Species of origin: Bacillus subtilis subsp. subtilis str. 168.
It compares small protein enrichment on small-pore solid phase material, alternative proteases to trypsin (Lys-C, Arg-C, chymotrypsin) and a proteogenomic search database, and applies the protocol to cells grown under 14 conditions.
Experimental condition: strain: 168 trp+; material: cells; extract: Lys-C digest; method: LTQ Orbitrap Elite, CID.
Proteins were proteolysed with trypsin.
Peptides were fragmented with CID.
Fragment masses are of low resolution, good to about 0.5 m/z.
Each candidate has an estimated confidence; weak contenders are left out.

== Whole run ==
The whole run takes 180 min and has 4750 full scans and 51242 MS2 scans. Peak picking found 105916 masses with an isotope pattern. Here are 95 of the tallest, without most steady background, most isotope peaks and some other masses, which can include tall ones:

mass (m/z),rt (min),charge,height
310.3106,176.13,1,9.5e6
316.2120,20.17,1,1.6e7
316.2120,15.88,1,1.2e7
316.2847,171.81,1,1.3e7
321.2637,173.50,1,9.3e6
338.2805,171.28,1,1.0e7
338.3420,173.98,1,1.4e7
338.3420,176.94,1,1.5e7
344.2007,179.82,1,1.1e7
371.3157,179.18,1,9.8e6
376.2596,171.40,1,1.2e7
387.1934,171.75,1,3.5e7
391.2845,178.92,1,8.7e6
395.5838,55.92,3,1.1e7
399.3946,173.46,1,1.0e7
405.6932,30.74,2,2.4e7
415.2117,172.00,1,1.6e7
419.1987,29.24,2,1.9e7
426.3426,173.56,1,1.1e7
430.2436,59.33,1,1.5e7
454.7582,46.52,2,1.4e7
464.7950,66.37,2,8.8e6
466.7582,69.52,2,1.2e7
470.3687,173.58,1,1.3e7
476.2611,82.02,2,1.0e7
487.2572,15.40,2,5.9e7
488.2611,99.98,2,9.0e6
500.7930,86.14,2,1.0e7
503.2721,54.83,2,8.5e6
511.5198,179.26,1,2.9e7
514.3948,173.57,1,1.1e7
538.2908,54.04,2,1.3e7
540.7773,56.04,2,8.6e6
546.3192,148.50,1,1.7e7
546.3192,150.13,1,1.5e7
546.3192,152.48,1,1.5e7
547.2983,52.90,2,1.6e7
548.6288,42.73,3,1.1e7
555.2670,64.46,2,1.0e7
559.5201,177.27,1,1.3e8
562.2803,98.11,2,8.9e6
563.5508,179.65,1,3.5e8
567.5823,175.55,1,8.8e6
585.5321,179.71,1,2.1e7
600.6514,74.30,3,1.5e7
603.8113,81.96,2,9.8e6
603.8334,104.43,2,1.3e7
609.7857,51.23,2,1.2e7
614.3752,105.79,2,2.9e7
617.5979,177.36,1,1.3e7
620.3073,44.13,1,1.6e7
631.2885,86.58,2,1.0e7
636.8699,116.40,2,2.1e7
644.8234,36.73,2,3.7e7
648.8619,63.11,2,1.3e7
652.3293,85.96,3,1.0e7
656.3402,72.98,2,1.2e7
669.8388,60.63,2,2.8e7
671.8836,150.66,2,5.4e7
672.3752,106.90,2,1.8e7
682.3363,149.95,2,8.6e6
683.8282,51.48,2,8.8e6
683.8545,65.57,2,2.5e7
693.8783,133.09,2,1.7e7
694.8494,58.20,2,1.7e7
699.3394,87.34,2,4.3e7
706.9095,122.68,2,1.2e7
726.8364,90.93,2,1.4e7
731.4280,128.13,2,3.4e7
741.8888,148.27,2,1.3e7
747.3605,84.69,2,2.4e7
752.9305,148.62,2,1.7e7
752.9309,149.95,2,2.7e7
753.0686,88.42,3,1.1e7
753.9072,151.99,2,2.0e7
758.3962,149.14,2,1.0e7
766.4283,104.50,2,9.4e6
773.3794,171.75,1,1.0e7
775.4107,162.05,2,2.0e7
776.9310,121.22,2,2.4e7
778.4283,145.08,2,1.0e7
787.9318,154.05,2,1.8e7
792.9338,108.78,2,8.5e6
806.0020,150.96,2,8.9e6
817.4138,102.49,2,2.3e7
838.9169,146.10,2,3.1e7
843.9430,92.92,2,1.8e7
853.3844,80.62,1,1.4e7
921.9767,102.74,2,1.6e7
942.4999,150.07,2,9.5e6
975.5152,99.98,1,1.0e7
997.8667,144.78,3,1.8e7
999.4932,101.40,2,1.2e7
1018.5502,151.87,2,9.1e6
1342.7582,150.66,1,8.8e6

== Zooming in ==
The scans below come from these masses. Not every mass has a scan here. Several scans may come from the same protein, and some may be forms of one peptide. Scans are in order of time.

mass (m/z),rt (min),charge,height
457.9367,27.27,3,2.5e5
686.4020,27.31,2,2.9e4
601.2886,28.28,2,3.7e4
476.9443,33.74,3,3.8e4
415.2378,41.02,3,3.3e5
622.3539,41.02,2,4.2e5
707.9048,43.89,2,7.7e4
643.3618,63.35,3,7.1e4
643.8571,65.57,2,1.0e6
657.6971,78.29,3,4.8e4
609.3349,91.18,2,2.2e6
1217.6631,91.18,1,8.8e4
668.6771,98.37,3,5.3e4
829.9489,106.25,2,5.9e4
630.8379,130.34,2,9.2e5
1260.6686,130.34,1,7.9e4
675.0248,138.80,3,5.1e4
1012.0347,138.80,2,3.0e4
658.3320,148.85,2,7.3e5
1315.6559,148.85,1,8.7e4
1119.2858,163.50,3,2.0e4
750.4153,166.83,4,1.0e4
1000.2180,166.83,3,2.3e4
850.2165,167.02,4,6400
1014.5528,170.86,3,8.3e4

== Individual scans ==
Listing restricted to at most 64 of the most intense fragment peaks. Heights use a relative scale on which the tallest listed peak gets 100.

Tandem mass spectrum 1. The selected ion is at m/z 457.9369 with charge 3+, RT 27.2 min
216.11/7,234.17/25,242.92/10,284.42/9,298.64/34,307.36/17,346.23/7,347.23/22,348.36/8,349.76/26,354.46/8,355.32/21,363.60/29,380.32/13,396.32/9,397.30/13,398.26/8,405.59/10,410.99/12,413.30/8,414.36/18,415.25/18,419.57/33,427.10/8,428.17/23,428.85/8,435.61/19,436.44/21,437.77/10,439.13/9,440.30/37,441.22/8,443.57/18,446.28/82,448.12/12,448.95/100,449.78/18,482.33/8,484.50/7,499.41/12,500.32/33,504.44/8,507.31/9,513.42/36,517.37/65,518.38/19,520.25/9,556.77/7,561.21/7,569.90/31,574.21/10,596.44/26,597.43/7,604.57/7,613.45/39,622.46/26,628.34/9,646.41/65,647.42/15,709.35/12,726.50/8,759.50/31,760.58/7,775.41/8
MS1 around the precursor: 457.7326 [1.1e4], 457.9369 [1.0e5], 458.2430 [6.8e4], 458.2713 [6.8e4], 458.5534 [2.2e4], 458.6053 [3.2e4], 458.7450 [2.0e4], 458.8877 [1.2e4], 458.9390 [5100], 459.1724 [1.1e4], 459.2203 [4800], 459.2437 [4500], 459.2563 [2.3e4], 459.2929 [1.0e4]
Proposed sequence: KRQAELEAVISK (prob. 0.99)
Peak identities:
446.28 → y4
517.37 → y5
646.41 → y6
613.45 → b11^2+ or b5
513.42 → b9^2+
500.32 → y5-17
759.50 → y7
569.90 → b10^2+
622.46 → y11^2+
234.17 → y2
347.23 → y3
518.38 → y5 isotope
307.36 → b5^2+
647.42 → y6 isotope
380.32 → y7^2+ or b10^3+
242.92 → b4^2+ or b6^3+
726.50 → b6
413.30 → b3
504.44 → b9-18^2+
760.58 → y7 isotope
216.11 → y2-18

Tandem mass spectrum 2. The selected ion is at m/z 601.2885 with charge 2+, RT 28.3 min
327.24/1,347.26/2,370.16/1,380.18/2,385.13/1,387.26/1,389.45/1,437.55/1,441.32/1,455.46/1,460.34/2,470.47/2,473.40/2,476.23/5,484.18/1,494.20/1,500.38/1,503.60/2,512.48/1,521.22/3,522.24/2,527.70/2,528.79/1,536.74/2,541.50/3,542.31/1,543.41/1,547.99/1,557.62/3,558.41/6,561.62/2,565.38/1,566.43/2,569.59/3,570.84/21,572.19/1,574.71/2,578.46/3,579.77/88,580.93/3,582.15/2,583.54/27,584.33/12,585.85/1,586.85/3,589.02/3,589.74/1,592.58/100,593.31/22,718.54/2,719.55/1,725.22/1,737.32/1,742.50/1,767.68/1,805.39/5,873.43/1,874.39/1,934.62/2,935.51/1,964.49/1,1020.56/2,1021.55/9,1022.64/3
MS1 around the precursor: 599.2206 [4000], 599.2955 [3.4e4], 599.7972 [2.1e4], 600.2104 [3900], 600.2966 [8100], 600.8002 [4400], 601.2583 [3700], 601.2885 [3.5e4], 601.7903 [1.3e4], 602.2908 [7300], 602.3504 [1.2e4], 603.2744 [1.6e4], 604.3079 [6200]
Proposed sequence: (carb)-HSESEEITVK (prob. 0.75); anything else (prob. 0.25)
Peak identities:
592.58 → p-18^2+
1021.55 → y9
805.39 → y7
1022.64 → y9 isotope
347.26 → y3
380.18 → b3-17

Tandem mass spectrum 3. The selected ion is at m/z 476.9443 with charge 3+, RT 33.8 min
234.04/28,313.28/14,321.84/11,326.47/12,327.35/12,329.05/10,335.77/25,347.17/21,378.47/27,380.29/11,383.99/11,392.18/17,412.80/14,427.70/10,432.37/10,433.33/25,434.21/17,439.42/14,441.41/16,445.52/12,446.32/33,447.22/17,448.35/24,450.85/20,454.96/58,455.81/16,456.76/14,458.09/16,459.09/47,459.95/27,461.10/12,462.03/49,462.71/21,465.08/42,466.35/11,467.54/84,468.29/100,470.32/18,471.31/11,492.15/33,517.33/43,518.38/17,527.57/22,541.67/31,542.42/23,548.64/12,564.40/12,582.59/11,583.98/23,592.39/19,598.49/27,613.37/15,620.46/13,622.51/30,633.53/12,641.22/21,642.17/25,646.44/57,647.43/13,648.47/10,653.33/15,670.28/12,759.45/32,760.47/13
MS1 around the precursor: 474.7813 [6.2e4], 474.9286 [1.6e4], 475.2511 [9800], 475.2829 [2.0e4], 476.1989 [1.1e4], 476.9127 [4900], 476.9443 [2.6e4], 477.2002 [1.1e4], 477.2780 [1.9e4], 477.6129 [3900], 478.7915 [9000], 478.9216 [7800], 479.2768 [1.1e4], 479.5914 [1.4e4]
Compared with scan 1, this peptide measures about 57.02 Da heavier. Recurring here: scan 1's y3, y4, y5, y6, y7 and y11^2+. Moved by the same mass, divided by the ion's charge: that scan's b3 to 470.32, b5^2+ to 335.77, b9^2+ to 541.67, b10^2+ to 598.49.
Proposed sequence: (cam)-KRQAELEAVISK (prob. 0.75); KRQAE(cam)LEAVISK (prob. 0.05); anything else (prob. 0.20)
The peaks do not settle the modification site.
Peak identities for the first candidate:
646.44 → y6
517.33 → y5
492.15 → b8^2+
446.32 → y4
759.45 → y7
541.67 → b9^2+
622.51 → y11^2+
598.49 → b10^2+
335.77 → b5^2+
347.17 → y3
470.32 → b3
518.38 → y5 isotope
653.33 → b5-17
760.47 → y7 isotope
647.43 → y6 isotope
670.28 → b5
380.29 → y7^2+

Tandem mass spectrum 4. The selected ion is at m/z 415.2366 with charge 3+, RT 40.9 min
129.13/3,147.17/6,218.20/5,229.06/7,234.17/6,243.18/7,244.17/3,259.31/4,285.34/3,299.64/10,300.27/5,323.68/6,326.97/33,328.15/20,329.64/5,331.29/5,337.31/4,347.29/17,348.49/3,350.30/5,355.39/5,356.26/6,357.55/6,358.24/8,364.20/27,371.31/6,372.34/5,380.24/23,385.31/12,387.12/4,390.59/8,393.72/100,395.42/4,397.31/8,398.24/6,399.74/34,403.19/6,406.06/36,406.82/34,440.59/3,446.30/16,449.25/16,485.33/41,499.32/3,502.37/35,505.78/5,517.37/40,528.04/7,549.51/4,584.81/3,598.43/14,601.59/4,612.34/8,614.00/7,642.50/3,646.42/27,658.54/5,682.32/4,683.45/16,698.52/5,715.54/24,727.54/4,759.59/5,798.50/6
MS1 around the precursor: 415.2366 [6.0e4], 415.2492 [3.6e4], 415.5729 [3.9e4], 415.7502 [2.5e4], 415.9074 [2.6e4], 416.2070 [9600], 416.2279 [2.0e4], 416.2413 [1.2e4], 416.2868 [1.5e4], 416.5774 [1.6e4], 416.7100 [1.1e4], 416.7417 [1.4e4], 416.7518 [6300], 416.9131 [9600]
Compared with scan 1, the neutral mass is about 128.10 Da lighter. Recurring here: that scan's y2, y3, y4, y5, y6 and y7. Moved by the same mass, divided by the ion's charge: scan 1's b3 to 285.34 (b2 here), b6 to 598.43 (b5 here), b9^2+ to 449.25 (b8^2+ here), b10^2+ to 505.78 (b9^2+ here).
Proposed sequence: RQAELEAVISK (prob. 0.99)
Peak identities:
485.33 → b4
517.37 → y5
399.74 → b7^2+
646.42 → y6
364.20 → b6^2+
380.24 → y7^2+
347.29 → y3
446.30 → y4
449.25 → b8^2+
598.43 → b5
299.64 → b5^2+
356.26 → b3
234.17 → y2
798.50 → b7
147.17 → y1
759.59 → y7
505.78 → b9^2+
259.31 → y5^2+
549.51 → b10^2+
727.54 → b6
285.34 → b2

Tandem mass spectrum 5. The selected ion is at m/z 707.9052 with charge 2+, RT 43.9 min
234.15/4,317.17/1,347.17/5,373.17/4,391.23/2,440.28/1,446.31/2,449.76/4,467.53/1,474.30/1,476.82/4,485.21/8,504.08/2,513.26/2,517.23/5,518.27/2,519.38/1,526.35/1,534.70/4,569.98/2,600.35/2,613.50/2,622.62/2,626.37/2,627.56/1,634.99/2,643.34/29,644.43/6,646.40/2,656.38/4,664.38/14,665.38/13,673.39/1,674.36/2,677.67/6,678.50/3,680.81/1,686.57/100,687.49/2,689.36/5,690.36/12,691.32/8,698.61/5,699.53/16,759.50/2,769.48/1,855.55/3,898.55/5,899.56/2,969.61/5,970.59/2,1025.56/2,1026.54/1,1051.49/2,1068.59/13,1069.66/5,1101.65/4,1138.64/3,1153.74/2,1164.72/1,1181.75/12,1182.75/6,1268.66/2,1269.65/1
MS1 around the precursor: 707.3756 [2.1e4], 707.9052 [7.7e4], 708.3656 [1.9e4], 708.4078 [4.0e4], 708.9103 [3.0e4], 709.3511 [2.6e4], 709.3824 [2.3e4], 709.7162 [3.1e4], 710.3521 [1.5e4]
Proposed sequence: K(carb)RQAELEAVISK (prob. 0.45); (carb)-KRQAELEAVISK (prob. 0.40); anything else (prob. 0.15)
The peaks do not settle the modification site.
Peak identities for the first candidate:
1068.59 → b9
1181.75 → b10
485.21 → b8^2+
1182.75 → b10 isotope
969.61 → b8
898.55 → b7
347.17 → y3
517.23 → y5
656.38 → b5
234.15 → y2
759.50 → y7
970.59 → b8 isotope
1268.66 → b11
899.56 → b7 isotope
518.27 → y5 isotope
1269.65 → b11 isotope

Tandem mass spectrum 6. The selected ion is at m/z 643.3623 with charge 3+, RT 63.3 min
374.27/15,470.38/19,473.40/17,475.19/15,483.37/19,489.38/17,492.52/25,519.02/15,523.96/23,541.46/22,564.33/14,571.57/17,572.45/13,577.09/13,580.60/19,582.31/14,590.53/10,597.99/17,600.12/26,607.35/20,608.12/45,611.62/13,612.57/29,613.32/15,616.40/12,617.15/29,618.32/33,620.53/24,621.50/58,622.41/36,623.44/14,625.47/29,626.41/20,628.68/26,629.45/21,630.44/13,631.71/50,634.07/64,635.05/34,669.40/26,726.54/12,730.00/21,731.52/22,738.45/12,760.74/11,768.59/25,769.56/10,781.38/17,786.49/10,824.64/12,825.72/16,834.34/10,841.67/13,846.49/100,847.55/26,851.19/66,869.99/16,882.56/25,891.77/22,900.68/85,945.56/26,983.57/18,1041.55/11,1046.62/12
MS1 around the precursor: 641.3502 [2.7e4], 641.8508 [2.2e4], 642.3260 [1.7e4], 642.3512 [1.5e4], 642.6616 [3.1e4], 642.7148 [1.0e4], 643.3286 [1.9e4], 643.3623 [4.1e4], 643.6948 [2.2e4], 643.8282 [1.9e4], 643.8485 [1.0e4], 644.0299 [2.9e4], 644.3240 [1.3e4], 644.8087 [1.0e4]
Proposed sequence: KVEIAQVNTVDIEDVKK (prob. 0.99)
Peak identities:
846.49 → y7
900.68 → y16^2+
851.19 → y15^2+
621.50 → y11-18^2+
618.32 → y5
847.55 → y7 isotope
669.40 → b6
945.56 → y8
882.56 → b8
492.52 → b9^2+
523.96 → y9^2+
891.77 → b16^2+ or y16-18^2+
731.52 → y6
541.46 → b5
730.00 → y13^2+
470.38 → b4
983.57 → b9
473.40 → y8^2+
489.38 → y4
374.27 → y3
1046.62 → y9
786.49 → y14^2+

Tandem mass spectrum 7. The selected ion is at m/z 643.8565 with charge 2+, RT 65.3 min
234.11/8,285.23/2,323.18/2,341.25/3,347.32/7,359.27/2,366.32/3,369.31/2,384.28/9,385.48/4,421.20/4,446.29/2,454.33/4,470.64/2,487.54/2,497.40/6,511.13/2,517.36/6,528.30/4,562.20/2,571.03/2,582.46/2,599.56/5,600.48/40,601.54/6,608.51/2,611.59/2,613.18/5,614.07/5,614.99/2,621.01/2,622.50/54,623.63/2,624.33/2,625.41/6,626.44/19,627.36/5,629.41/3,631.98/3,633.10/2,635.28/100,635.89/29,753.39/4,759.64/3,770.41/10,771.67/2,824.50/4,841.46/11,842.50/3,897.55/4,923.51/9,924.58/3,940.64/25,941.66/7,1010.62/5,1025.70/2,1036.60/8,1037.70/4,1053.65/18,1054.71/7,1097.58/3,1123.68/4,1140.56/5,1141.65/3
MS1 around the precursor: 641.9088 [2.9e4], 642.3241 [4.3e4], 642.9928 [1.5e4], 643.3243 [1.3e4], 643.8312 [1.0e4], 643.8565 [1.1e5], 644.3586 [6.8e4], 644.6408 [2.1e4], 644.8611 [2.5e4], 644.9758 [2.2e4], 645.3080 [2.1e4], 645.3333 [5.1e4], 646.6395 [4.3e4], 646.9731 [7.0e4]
Proposed sequence: (carb)-RQAELEAVISK (prob. 0.50); anything else (prob. 0.50)
Peak identities:
635.28 → p-18^2+
940.64 → b8
1053.65 → b9
841.46 → b7
770.41 → b6
923.51 → b8-17
1036.60 → b9-17
234.11 → y2
1054.71 → b9 isotope
347.32 → y3
517.36 → y5
1140.56 → b10
824.50 → b7-17
1123.68 → b10-17
1037.70 → b9-17 isotope
528.30 → b4
753.39 → b6-17
842.50 → b7 isotope
1141.65 → b10 isotope
629.41 → y6-17
924.58 → b8-17 isotope
759.64 → y7
446.29 → y4
624.33 → b5-17

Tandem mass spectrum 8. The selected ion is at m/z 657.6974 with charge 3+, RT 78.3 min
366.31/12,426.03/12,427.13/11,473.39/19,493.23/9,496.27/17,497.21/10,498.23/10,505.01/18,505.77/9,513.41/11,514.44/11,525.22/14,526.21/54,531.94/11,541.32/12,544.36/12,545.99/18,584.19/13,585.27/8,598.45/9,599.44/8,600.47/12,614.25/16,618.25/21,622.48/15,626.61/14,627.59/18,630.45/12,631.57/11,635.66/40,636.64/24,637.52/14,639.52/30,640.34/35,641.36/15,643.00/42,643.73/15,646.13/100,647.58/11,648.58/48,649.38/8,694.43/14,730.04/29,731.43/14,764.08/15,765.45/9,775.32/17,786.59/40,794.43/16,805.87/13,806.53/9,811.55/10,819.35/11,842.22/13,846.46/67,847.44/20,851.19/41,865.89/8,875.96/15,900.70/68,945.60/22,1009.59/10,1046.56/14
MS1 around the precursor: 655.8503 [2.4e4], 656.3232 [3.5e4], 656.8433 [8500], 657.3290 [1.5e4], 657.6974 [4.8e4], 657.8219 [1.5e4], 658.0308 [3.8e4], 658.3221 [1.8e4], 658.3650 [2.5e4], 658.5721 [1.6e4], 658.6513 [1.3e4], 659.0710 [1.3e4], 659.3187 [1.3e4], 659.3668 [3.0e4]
Against scan 6, this peptide measures about 43.01 Da heavier. Recurring here: scan 6's y7, y8, y8^2+, y9, y13^2+, y14^2+, y15^2+ and y16^2+. Shifted by that mass: that scan's b4 to 513.41.
Proposed sequence: K(carb)VEIAQVNTVDIEDVKK (prob. 0.60); (carb)-KVEIAQVNTVDIEDVKK (prob. 0.25)
The peaks do not settle the modification site.
Peak identities for the first candidate:
900.70 → y16^2+
846.46 → y7
851.19 → y15^2+
786.59 → y14^2+
730.04 → y13^2+
945.60 → y8
618.25 → y5
847.44 → y7 isotope
473.39 → y8^2+
496.27 → b4-17
794.43 → b7-17
731.43 → y6
694.43 → y12^2+ or b6-18
1046.56 → y9
630.45 → y11^2+
513.41 → b4
811.55 → b7

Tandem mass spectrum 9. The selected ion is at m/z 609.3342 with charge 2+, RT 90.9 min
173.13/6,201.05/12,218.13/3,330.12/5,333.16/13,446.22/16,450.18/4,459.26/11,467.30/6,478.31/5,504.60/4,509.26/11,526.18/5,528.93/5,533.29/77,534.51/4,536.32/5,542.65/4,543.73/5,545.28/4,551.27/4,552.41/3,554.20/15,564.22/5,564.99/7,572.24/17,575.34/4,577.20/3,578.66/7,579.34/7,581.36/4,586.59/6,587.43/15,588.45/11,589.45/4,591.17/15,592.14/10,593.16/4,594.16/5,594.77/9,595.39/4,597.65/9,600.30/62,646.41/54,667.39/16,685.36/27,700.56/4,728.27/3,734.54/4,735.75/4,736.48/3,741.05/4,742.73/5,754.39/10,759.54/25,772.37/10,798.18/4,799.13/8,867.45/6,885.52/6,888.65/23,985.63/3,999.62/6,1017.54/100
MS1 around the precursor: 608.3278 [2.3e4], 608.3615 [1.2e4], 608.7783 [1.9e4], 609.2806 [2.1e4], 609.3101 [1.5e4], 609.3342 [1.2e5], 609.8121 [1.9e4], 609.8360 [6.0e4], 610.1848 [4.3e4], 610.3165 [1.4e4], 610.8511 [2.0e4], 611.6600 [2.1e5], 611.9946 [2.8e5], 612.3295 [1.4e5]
Proposed sequence: TVEELISLDAK (prob. 0.99)
Peak identities:
1017.54 → y9
533.29 → y5
600.30 → p-18^2+
646.41 → y6
685.36 → b6
759.54 → y7
888.65 → y8
572.24 → b5
667.39 → b6-18
446.22 → y4
554.20 → b5-18
333.16 → y3
201.05 → b2
509.26 → y9^2+
459.26 → b4
754.39 → b7-18
772.37 → b7
885.52 → b8
173.13 → a2
867.45 → b8-18
999.62 → y9-18
330.12 → b3
218.13 → y2

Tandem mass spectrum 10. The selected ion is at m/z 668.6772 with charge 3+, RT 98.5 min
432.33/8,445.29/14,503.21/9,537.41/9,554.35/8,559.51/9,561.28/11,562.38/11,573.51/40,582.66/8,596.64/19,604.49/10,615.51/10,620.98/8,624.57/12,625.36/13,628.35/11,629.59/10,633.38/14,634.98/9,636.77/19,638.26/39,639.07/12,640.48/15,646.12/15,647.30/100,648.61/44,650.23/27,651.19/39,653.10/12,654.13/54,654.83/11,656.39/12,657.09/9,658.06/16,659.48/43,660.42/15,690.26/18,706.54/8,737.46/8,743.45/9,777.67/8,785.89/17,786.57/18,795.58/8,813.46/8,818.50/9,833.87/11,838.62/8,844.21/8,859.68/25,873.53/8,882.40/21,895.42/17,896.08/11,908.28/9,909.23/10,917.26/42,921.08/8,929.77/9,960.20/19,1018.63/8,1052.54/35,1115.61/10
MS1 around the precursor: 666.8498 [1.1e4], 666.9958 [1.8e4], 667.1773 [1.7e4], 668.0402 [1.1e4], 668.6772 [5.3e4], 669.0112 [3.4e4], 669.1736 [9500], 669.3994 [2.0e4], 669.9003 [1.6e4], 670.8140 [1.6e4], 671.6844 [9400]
Proposed sequence: (carb)-QDFGLRIIEAQEEERK (prob. 0.90)
Peak identities:
917.26 → y15^2+
573.51 → y14^3+
859.68 → y14^2+
690.26 → y5
785.89 → y13^2+
658.06 → b11^2+
561.28 → y4
1115.61 → b9
929.77 → b15^2+
818.50 → y6
1018.63 → y8
873.53 → b7
432.33 → y3

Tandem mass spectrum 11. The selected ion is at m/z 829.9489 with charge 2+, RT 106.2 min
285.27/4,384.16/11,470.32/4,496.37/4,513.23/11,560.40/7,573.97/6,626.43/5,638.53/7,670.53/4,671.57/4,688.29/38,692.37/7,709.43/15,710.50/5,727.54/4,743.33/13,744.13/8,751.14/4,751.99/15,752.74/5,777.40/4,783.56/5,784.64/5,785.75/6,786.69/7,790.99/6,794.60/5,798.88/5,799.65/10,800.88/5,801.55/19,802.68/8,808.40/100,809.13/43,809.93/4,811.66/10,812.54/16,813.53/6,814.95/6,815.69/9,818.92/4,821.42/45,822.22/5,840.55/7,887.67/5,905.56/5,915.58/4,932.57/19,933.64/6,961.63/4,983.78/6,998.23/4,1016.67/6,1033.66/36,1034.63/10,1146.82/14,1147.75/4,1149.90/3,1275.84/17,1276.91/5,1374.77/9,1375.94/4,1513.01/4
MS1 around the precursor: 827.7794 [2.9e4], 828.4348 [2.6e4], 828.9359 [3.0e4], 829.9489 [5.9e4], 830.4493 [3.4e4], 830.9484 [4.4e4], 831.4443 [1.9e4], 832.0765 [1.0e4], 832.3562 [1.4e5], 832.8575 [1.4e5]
Proposed sequence: (carb)-LQVELTMIQQREK (prob. 0.85); anything else (prob. 0.15)
Peak identities:
821.42 → p-18^2+
688.29 → y5 or y11^2+
1033.66 → y8
932.57 → y7
801.55 → y6
1275.84 → y10
709.43 → b6-18
751.99 → y12^2+
1146.82 → y9
513.23 → b4
384.16 → b3
1034.63 → y8 isotope
1374.77 → y11
802.68 → y6 isotope
638.53 → y10^2+
560.40 → y4
840.55 → b7-18
933.64 → y7 isotope
573.97 → y9^2+
1016.67 → y8-17
626.43 → b5
784.64 → y6-17
1276.91 → y10 isotope
783.56 → y6-18
1147.75 → y9 isotope
670.53 → y5-18
915.58 → y7-17
285.27 → b2
727.54 → b6
1513.01 → b12
496.37 → b4-17
1375.94 → y11 isotope

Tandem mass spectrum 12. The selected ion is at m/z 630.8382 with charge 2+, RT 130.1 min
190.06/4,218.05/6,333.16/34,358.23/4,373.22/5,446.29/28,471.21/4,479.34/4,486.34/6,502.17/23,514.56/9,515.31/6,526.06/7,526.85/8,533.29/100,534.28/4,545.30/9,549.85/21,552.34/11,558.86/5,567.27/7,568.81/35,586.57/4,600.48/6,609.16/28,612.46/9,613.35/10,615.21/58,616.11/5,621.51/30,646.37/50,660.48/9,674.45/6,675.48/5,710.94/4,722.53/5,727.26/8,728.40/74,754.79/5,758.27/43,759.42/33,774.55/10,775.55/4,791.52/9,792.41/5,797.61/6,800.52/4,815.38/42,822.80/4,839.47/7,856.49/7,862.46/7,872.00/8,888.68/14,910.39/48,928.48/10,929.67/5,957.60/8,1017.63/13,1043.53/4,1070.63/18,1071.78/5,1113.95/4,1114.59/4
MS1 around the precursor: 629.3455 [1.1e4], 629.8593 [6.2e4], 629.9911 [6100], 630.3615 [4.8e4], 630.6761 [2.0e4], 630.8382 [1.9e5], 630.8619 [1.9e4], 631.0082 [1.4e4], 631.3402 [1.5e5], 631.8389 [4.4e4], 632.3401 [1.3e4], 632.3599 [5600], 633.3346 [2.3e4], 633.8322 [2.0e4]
Compared with scan 9, this peptide measures about 43.01 Da heavier. Shared peaks include that scan's y2, y3, y4, y5, y6, y7, y8 and y9. Shifted by that mass: that scan's b3 to 373.22, b4 to 502.17, b5 to 615.21, b6 to 728.40, b7 to 815.38.
Proposed sequence: (carb)-TVEELISLDAK (prob. 0.90)
Peak identities:
533.29 → y5
728.40 → b6
615.21 → b5
646.37 → y6
910.39 → b8-18
815.38 → b7
333.16 → y3
759.42 → y7
621.51 → p-18^2+
446.29 → y4
502.17 → b4
549.85 → y10-18^2+
888.68 → y8
1017.63 → y9
928.48 → b8
218.05 → y2
515.31 → y5-18
373.22 → b3
558.86 → y10^2+
616.11 → b5 isotope
929.67 → b8 isotope
534.28 → y5 isotope
1114.59 → b10
1043.53 → b9

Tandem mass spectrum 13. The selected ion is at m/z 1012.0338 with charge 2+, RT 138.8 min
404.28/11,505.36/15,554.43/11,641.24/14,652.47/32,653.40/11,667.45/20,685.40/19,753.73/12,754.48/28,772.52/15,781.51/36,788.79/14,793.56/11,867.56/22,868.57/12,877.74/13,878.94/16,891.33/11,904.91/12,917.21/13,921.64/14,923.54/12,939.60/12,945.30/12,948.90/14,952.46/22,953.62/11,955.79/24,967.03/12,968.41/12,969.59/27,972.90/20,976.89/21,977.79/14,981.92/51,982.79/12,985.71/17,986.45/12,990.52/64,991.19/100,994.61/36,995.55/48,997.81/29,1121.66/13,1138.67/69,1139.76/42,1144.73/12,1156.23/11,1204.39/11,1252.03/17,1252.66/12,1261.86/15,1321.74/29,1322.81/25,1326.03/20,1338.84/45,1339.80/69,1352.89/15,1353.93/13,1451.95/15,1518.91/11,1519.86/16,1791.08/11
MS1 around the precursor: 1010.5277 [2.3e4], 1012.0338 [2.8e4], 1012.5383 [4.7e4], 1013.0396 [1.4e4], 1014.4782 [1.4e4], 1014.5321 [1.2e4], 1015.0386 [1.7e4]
Relative to scan 9, the neutral mass is about 805.40 Da heavier. The peaks in common include scan 9's b6 and b7. Shifted by that mass: scan 9's y3 to 1138.67 (y10 here), y5 to 1338.84 (y12 here), y6 to 1451.95 (y13 here).
Proposed sequence: TVEELISLDAK(carb)EFTLGSK (prob. 0.90)
Peak identities:
1138.67 → y10
1338.84 → y12
1139.76 → y10 isotope
781.51 → y7
652.47 → y6
1321.74 → y12-17
754.48 → b7-18
1322.81 → y12-17 isotope
867.56 → b8-18
952.46 → y8
667.45 → b6-18
685.40 → b6
505.36 → y5
1451.95 → y13
772.52 → b7
1121.66 → y10-17
868.57 → b8-18 isotope
1518.91 → b13
404.28 → y4
554.43 → b5-18
953.62 → y8 isotope
653.40 → y6 isotope

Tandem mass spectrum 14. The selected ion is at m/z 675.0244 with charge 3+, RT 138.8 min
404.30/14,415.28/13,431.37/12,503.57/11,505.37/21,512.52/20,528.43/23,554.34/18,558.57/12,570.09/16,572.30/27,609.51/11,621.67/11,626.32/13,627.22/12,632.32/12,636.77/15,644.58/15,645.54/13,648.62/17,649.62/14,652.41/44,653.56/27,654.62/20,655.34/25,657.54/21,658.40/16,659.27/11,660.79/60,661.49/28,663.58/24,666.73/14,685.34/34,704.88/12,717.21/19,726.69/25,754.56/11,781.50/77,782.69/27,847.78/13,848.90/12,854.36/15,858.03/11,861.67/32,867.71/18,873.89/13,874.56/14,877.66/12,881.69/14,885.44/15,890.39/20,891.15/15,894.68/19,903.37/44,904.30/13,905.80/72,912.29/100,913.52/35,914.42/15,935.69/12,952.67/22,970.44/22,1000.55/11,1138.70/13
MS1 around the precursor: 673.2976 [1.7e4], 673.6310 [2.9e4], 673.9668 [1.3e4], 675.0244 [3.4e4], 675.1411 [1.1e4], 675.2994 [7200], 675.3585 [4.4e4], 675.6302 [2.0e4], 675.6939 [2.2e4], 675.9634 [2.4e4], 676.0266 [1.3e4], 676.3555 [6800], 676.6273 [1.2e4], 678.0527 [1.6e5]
Same neutral mass as scan 13, in a different charge state and at about the same time. Shared peaks include scan 13's b6, y4, y5, y6, y7 and y10.
Proposed sequence: TVEELISLDAK(carb)EFTLGSK (prob. 0.90)
Peak identities:
912.29 → y16^2+
781.50 → y7
652.41 → y6
685.34 → b6
782.69 → y7 isotope
572.30 → b5
726.69 → y13^2+
952.67 → y8 or y17-18^2+
505.37 → y5
512.52 → y9^2+
554.34 → b5-18
570.09 → y10^2+
404.30 → y4
1138.70 → y10
847.78 → y15^2+
626.32 → y11^2+
1000.55 → b9

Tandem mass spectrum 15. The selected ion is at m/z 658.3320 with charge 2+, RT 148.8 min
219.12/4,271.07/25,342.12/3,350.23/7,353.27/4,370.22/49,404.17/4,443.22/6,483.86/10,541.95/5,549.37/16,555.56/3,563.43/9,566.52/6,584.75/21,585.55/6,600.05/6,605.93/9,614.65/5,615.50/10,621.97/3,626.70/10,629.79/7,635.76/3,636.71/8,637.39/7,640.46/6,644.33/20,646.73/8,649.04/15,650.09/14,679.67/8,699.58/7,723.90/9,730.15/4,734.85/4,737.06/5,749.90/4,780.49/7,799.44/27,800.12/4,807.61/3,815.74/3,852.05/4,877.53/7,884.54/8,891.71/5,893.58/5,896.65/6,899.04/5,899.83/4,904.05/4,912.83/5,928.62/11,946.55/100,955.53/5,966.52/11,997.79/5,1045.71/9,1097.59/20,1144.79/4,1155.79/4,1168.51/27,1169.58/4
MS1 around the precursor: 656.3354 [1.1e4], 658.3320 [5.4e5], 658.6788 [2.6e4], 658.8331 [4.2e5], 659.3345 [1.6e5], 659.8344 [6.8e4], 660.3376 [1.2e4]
Proposed sequence: (carb)-QVVPVLTDAMAE (prob. 0.90)
Peak identities:
946.55 → y9
370.22 → b3
1168.51 → b11
271.07 → b2
1097.59 → b10
549.37 → b5-17
966.52 → b9
1045.71 → y10
780.49 → b7
637.39 → y6
877.53 → b8-18
350.23 → y3
566.52 → b5
1169.58 → b11 isotope
353.27 → b3-17
219.12 → y2
342.12 → a3

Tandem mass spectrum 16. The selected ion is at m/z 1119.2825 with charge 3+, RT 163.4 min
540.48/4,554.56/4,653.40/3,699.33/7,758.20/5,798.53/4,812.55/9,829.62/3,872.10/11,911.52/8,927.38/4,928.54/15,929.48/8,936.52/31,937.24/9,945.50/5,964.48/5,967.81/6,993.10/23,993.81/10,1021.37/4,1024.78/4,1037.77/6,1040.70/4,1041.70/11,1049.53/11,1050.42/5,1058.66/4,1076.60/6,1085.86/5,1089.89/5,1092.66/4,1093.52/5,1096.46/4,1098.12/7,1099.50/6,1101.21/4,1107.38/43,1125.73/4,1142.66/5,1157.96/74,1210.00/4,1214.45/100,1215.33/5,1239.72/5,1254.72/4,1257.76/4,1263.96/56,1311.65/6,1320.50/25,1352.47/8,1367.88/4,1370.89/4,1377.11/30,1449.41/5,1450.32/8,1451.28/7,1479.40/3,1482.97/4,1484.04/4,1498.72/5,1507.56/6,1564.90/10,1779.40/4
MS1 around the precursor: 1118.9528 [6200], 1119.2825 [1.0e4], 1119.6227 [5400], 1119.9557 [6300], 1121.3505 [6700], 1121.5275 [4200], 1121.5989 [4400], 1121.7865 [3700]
Proposed sequence: NLDLFLLVITDILENDSLALAIGNEAAKVEK at M+1 (prob. 0.65); NLDLFLLVITDILEN(deam)DSLALAIGNEAAKVEK (prob. 0.10); anything else (prob. 0.25)
Peak identities for the first candidate:
1214.45 → y23^2+
1157.96 → y22^2+
1263.96 → y24^2+
1107.38 → y21^2+
936.52 → y18^2+
1377.11 → y26^2+
1320.50 → y25^2+
993.10 → y19^2+
928.54 → b8
1041.70 → b9
1049.53 → y20^2+
872.10 → y17^2+
812.55 → b7-17
1450.32 → y27^2+
929.48 → b8 isotope
911.52 → b8-17
699.33 → b6-17
1239.72 → b11-18
945.50 → y9
1142.66 → b10
1125.73 → b10-17
1370.89 → b12
1058.66 → y10
1257.76 → b11
829.62 → b7

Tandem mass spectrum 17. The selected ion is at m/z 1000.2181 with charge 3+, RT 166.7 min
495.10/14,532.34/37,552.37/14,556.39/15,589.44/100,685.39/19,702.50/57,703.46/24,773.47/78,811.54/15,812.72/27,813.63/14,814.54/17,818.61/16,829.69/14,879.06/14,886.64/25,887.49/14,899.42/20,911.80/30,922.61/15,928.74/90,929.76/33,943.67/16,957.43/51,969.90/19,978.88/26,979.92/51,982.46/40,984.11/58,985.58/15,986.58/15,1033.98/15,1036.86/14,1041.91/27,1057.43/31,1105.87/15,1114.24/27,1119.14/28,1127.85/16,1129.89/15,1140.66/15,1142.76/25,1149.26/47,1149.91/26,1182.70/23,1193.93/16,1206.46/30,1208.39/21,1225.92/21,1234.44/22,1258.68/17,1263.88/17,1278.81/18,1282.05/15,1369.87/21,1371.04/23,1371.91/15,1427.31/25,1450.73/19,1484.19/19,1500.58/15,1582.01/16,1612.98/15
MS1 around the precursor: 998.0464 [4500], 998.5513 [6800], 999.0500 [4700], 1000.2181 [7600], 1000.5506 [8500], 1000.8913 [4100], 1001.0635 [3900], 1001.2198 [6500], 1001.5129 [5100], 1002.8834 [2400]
Proposed sequence: NLDLFLLVITDILENDSLALAIGNEAAK (prob. 0.90)
Peak identities:
589.44 → y6
928.74 → b8
773.47 → y8
702.50 → y7
979.92 → y19^2+
957.43 → y10
1149.26 → b21^2+
532.34 → y5
929.76 → b8 isotope
1057.43 → b19^2+
1041.91 → b9
886.64 → y9
1142.76 → b10
703.46 → y7 isotope
1371.04 → b12
1234.44 → b23^2+
1484.19 → b13
1371.91 → b12 isotope
1612.98 → b14
811.54 → b7-18
887.49 → y9 isotope
829.69 → b7

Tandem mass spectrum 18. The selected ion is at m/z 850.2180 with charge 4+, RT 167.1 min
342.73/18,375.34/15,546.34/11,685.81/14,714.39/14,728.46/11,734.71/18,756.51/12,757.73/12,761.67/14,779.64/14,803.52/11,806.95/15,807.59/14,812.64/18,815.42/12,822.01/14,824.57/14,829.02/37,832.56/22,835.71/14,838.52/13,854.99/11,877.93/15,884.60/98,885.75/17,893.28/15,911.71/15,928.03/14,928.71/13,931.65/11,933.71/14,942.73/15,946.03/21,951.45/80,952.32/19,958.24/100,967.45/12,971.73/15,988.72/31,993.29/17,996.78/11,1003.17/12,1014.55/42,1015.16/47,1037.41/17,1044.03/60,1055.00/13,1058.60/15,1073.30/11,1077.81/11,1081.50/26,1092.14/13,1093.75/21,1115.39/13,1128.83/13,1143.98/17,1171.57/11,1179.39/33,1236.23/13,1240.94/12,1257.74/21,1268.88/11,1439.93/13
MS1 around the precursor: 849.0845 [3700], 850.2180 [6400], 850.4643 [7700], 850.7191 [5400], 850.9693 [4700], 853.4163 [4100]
Proposed sequence: no peptide assigned

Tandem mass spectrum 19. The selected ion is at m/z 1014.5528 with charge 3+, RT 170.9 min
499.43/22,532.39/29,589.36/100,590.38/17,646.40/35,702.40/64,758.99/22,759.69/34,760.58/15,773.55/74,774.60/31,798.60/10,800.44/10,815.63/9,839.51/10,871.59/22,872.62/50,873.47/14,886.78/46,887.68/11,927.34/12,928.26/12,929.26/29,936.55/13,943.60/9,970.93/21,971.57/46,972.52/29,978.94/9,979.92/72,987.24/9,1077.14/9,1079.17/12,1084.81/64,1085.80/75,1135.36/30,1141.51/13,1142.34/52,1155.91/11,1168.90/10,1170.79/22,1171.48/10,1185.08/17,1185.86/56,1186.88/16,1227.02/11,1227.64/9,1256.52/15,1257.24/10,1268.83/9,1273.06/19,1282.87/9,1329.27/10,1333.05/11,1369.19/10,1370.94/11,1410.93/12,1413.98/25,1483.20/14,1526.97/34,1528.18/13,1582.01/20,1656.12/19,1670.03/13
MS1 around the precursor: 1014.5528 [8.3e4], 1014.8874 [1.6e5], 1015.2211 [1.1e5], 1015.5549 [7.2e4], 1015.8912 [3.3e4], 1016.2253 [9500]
Against scan 17, this peptide measures about 43.00 Da heavier. Shared peaks include scan 17's y5, y6, y7, y8, y9 and y19^2+. Moved by the same mass: that scan's b7 to 872.62, b8 to 971.57, b9 to 1084.81, b10 to 1185.86, b12 to 1413.98.
Proposed sequence: (carb)-NLDLFLLVITDILENDSLALAIGNEAAK (prob. 0.85); anything else (prob. 0.15)
Peak identities:
589.36 → y6
1085.80 → y21^2+
773.55 → y8
979.92 → y19^2+
702.40 → y7
1084.81 → b9
1185.86 → b10
1142.34 → y22^2+
872.62 → b7
971.57 → b8
886.78 → y9
646.40 → b5
1526.97 → b13
759.69 → b6
774.60 → y8 isotope
1135.36 → b20^2+
972.52 → b8 isotope
929.26 → y18^2+
532.39 → y5
1413.98 → b12
871.59 → y17^2+
499.43 → b4
1170.79 → b21^2+
1656.12 → b14
590.38 → y6 isotope
1186.88 → b10 isotope
760.58 → b6 isotope
873.47 → b7 isotope
887.68 → y9 isotope
1282.87 → b11-18
1227.64 → b22^2+

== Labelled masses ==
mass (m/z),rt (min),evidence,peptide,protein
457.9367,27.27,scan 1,KRQAELEAVISK,ppaC
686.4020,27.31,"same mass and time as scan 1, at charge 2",KRQAELEAVISK,ppaC
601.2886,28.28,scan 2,(carb)-HSESEEITVK (uncertain),"degS, if the peptide is right"
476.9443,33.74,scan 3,(cam)-KRQAELEAVISK (site uncertain),ppaC
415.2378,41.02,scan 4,RQAELEAVISK,ppaC
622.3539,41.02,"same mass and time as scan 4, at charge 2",RQAELEAVISK,ppaC
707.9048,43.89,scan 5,K(carb)RQAELEAVISK (site uncertain),ppaC
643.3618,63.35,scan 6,KVEIAQVNTVDIEDVKK,ppaC
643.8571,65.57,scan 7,(carb)-RQAELEAVISK (only a guess),"ppaC, if the peptide is right"
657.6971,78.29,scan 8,K(carb)VEIAQVNTVDIEDVKK (site uncertain),ppaC
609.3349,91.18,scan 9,TVEELISLDAK,ppaC
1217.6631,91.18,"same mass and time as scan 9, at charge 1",TVEELISLDAK,ppaC
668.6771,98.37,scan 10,(carb)-QDFGLRIIEAQEEERK,degS
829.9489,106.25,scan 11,(carb)-LQVELTMIQQREK,degS
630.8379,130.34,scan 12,(carb)-TVEELISLDAK,ppaC
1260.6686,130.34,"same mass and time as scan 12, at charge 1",(carb)-TVEELISLDAK,ppaC
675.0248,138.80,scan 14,TVEELISLDAK(carb)EFTLGSK,ppaC
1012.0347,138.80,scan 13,TVEELISLDAK(carb)EFTLGSK,ppaC
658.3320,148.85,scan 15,(carb)-QVVPVLTDAMAE,ppaC
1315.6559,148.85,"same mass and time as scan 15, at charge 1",(carb)-QVVPVLTDAMAE,ppaC
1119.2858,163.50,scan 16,NLDLFLLVITDILENDSLALAIGNEAAKVEK at M+1 (uncertain),"ppaC, if the peptide is right"
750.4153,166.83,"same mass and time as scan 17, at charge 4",NLDLFLLVITDILENDSLALAIGNEAAK,ppaC
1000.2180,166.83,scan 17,NLDLFLLVITDILENDSLALAIGNEAAK,ppaC
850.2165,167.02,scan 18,not assigned,-
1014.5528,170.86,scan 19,(carb)-NLDLFLLVITDILENDSLALAIGNEAAK,ppaC

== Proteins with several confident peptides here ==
- Scans 1, 3, 4, 5, 6, 8, 9, 12, 13, 14, 15, 17 and 19: 7 peptides of Manganese-dependent inorganic pyrophosphatase (ppaC, P37487). These scans cover residues 195-240, 246-273 and 298-309 of its 309 residues. Scans 7 and 16 may belong here too.
- Scans 10 and 11: 2 peptides of Signal transduction histidine-protein kinase/phosphatase DegS (degS, P13799). These scans cover residues 100-112 and 167-182 of its 385 residues. Scan 2 may belong here too.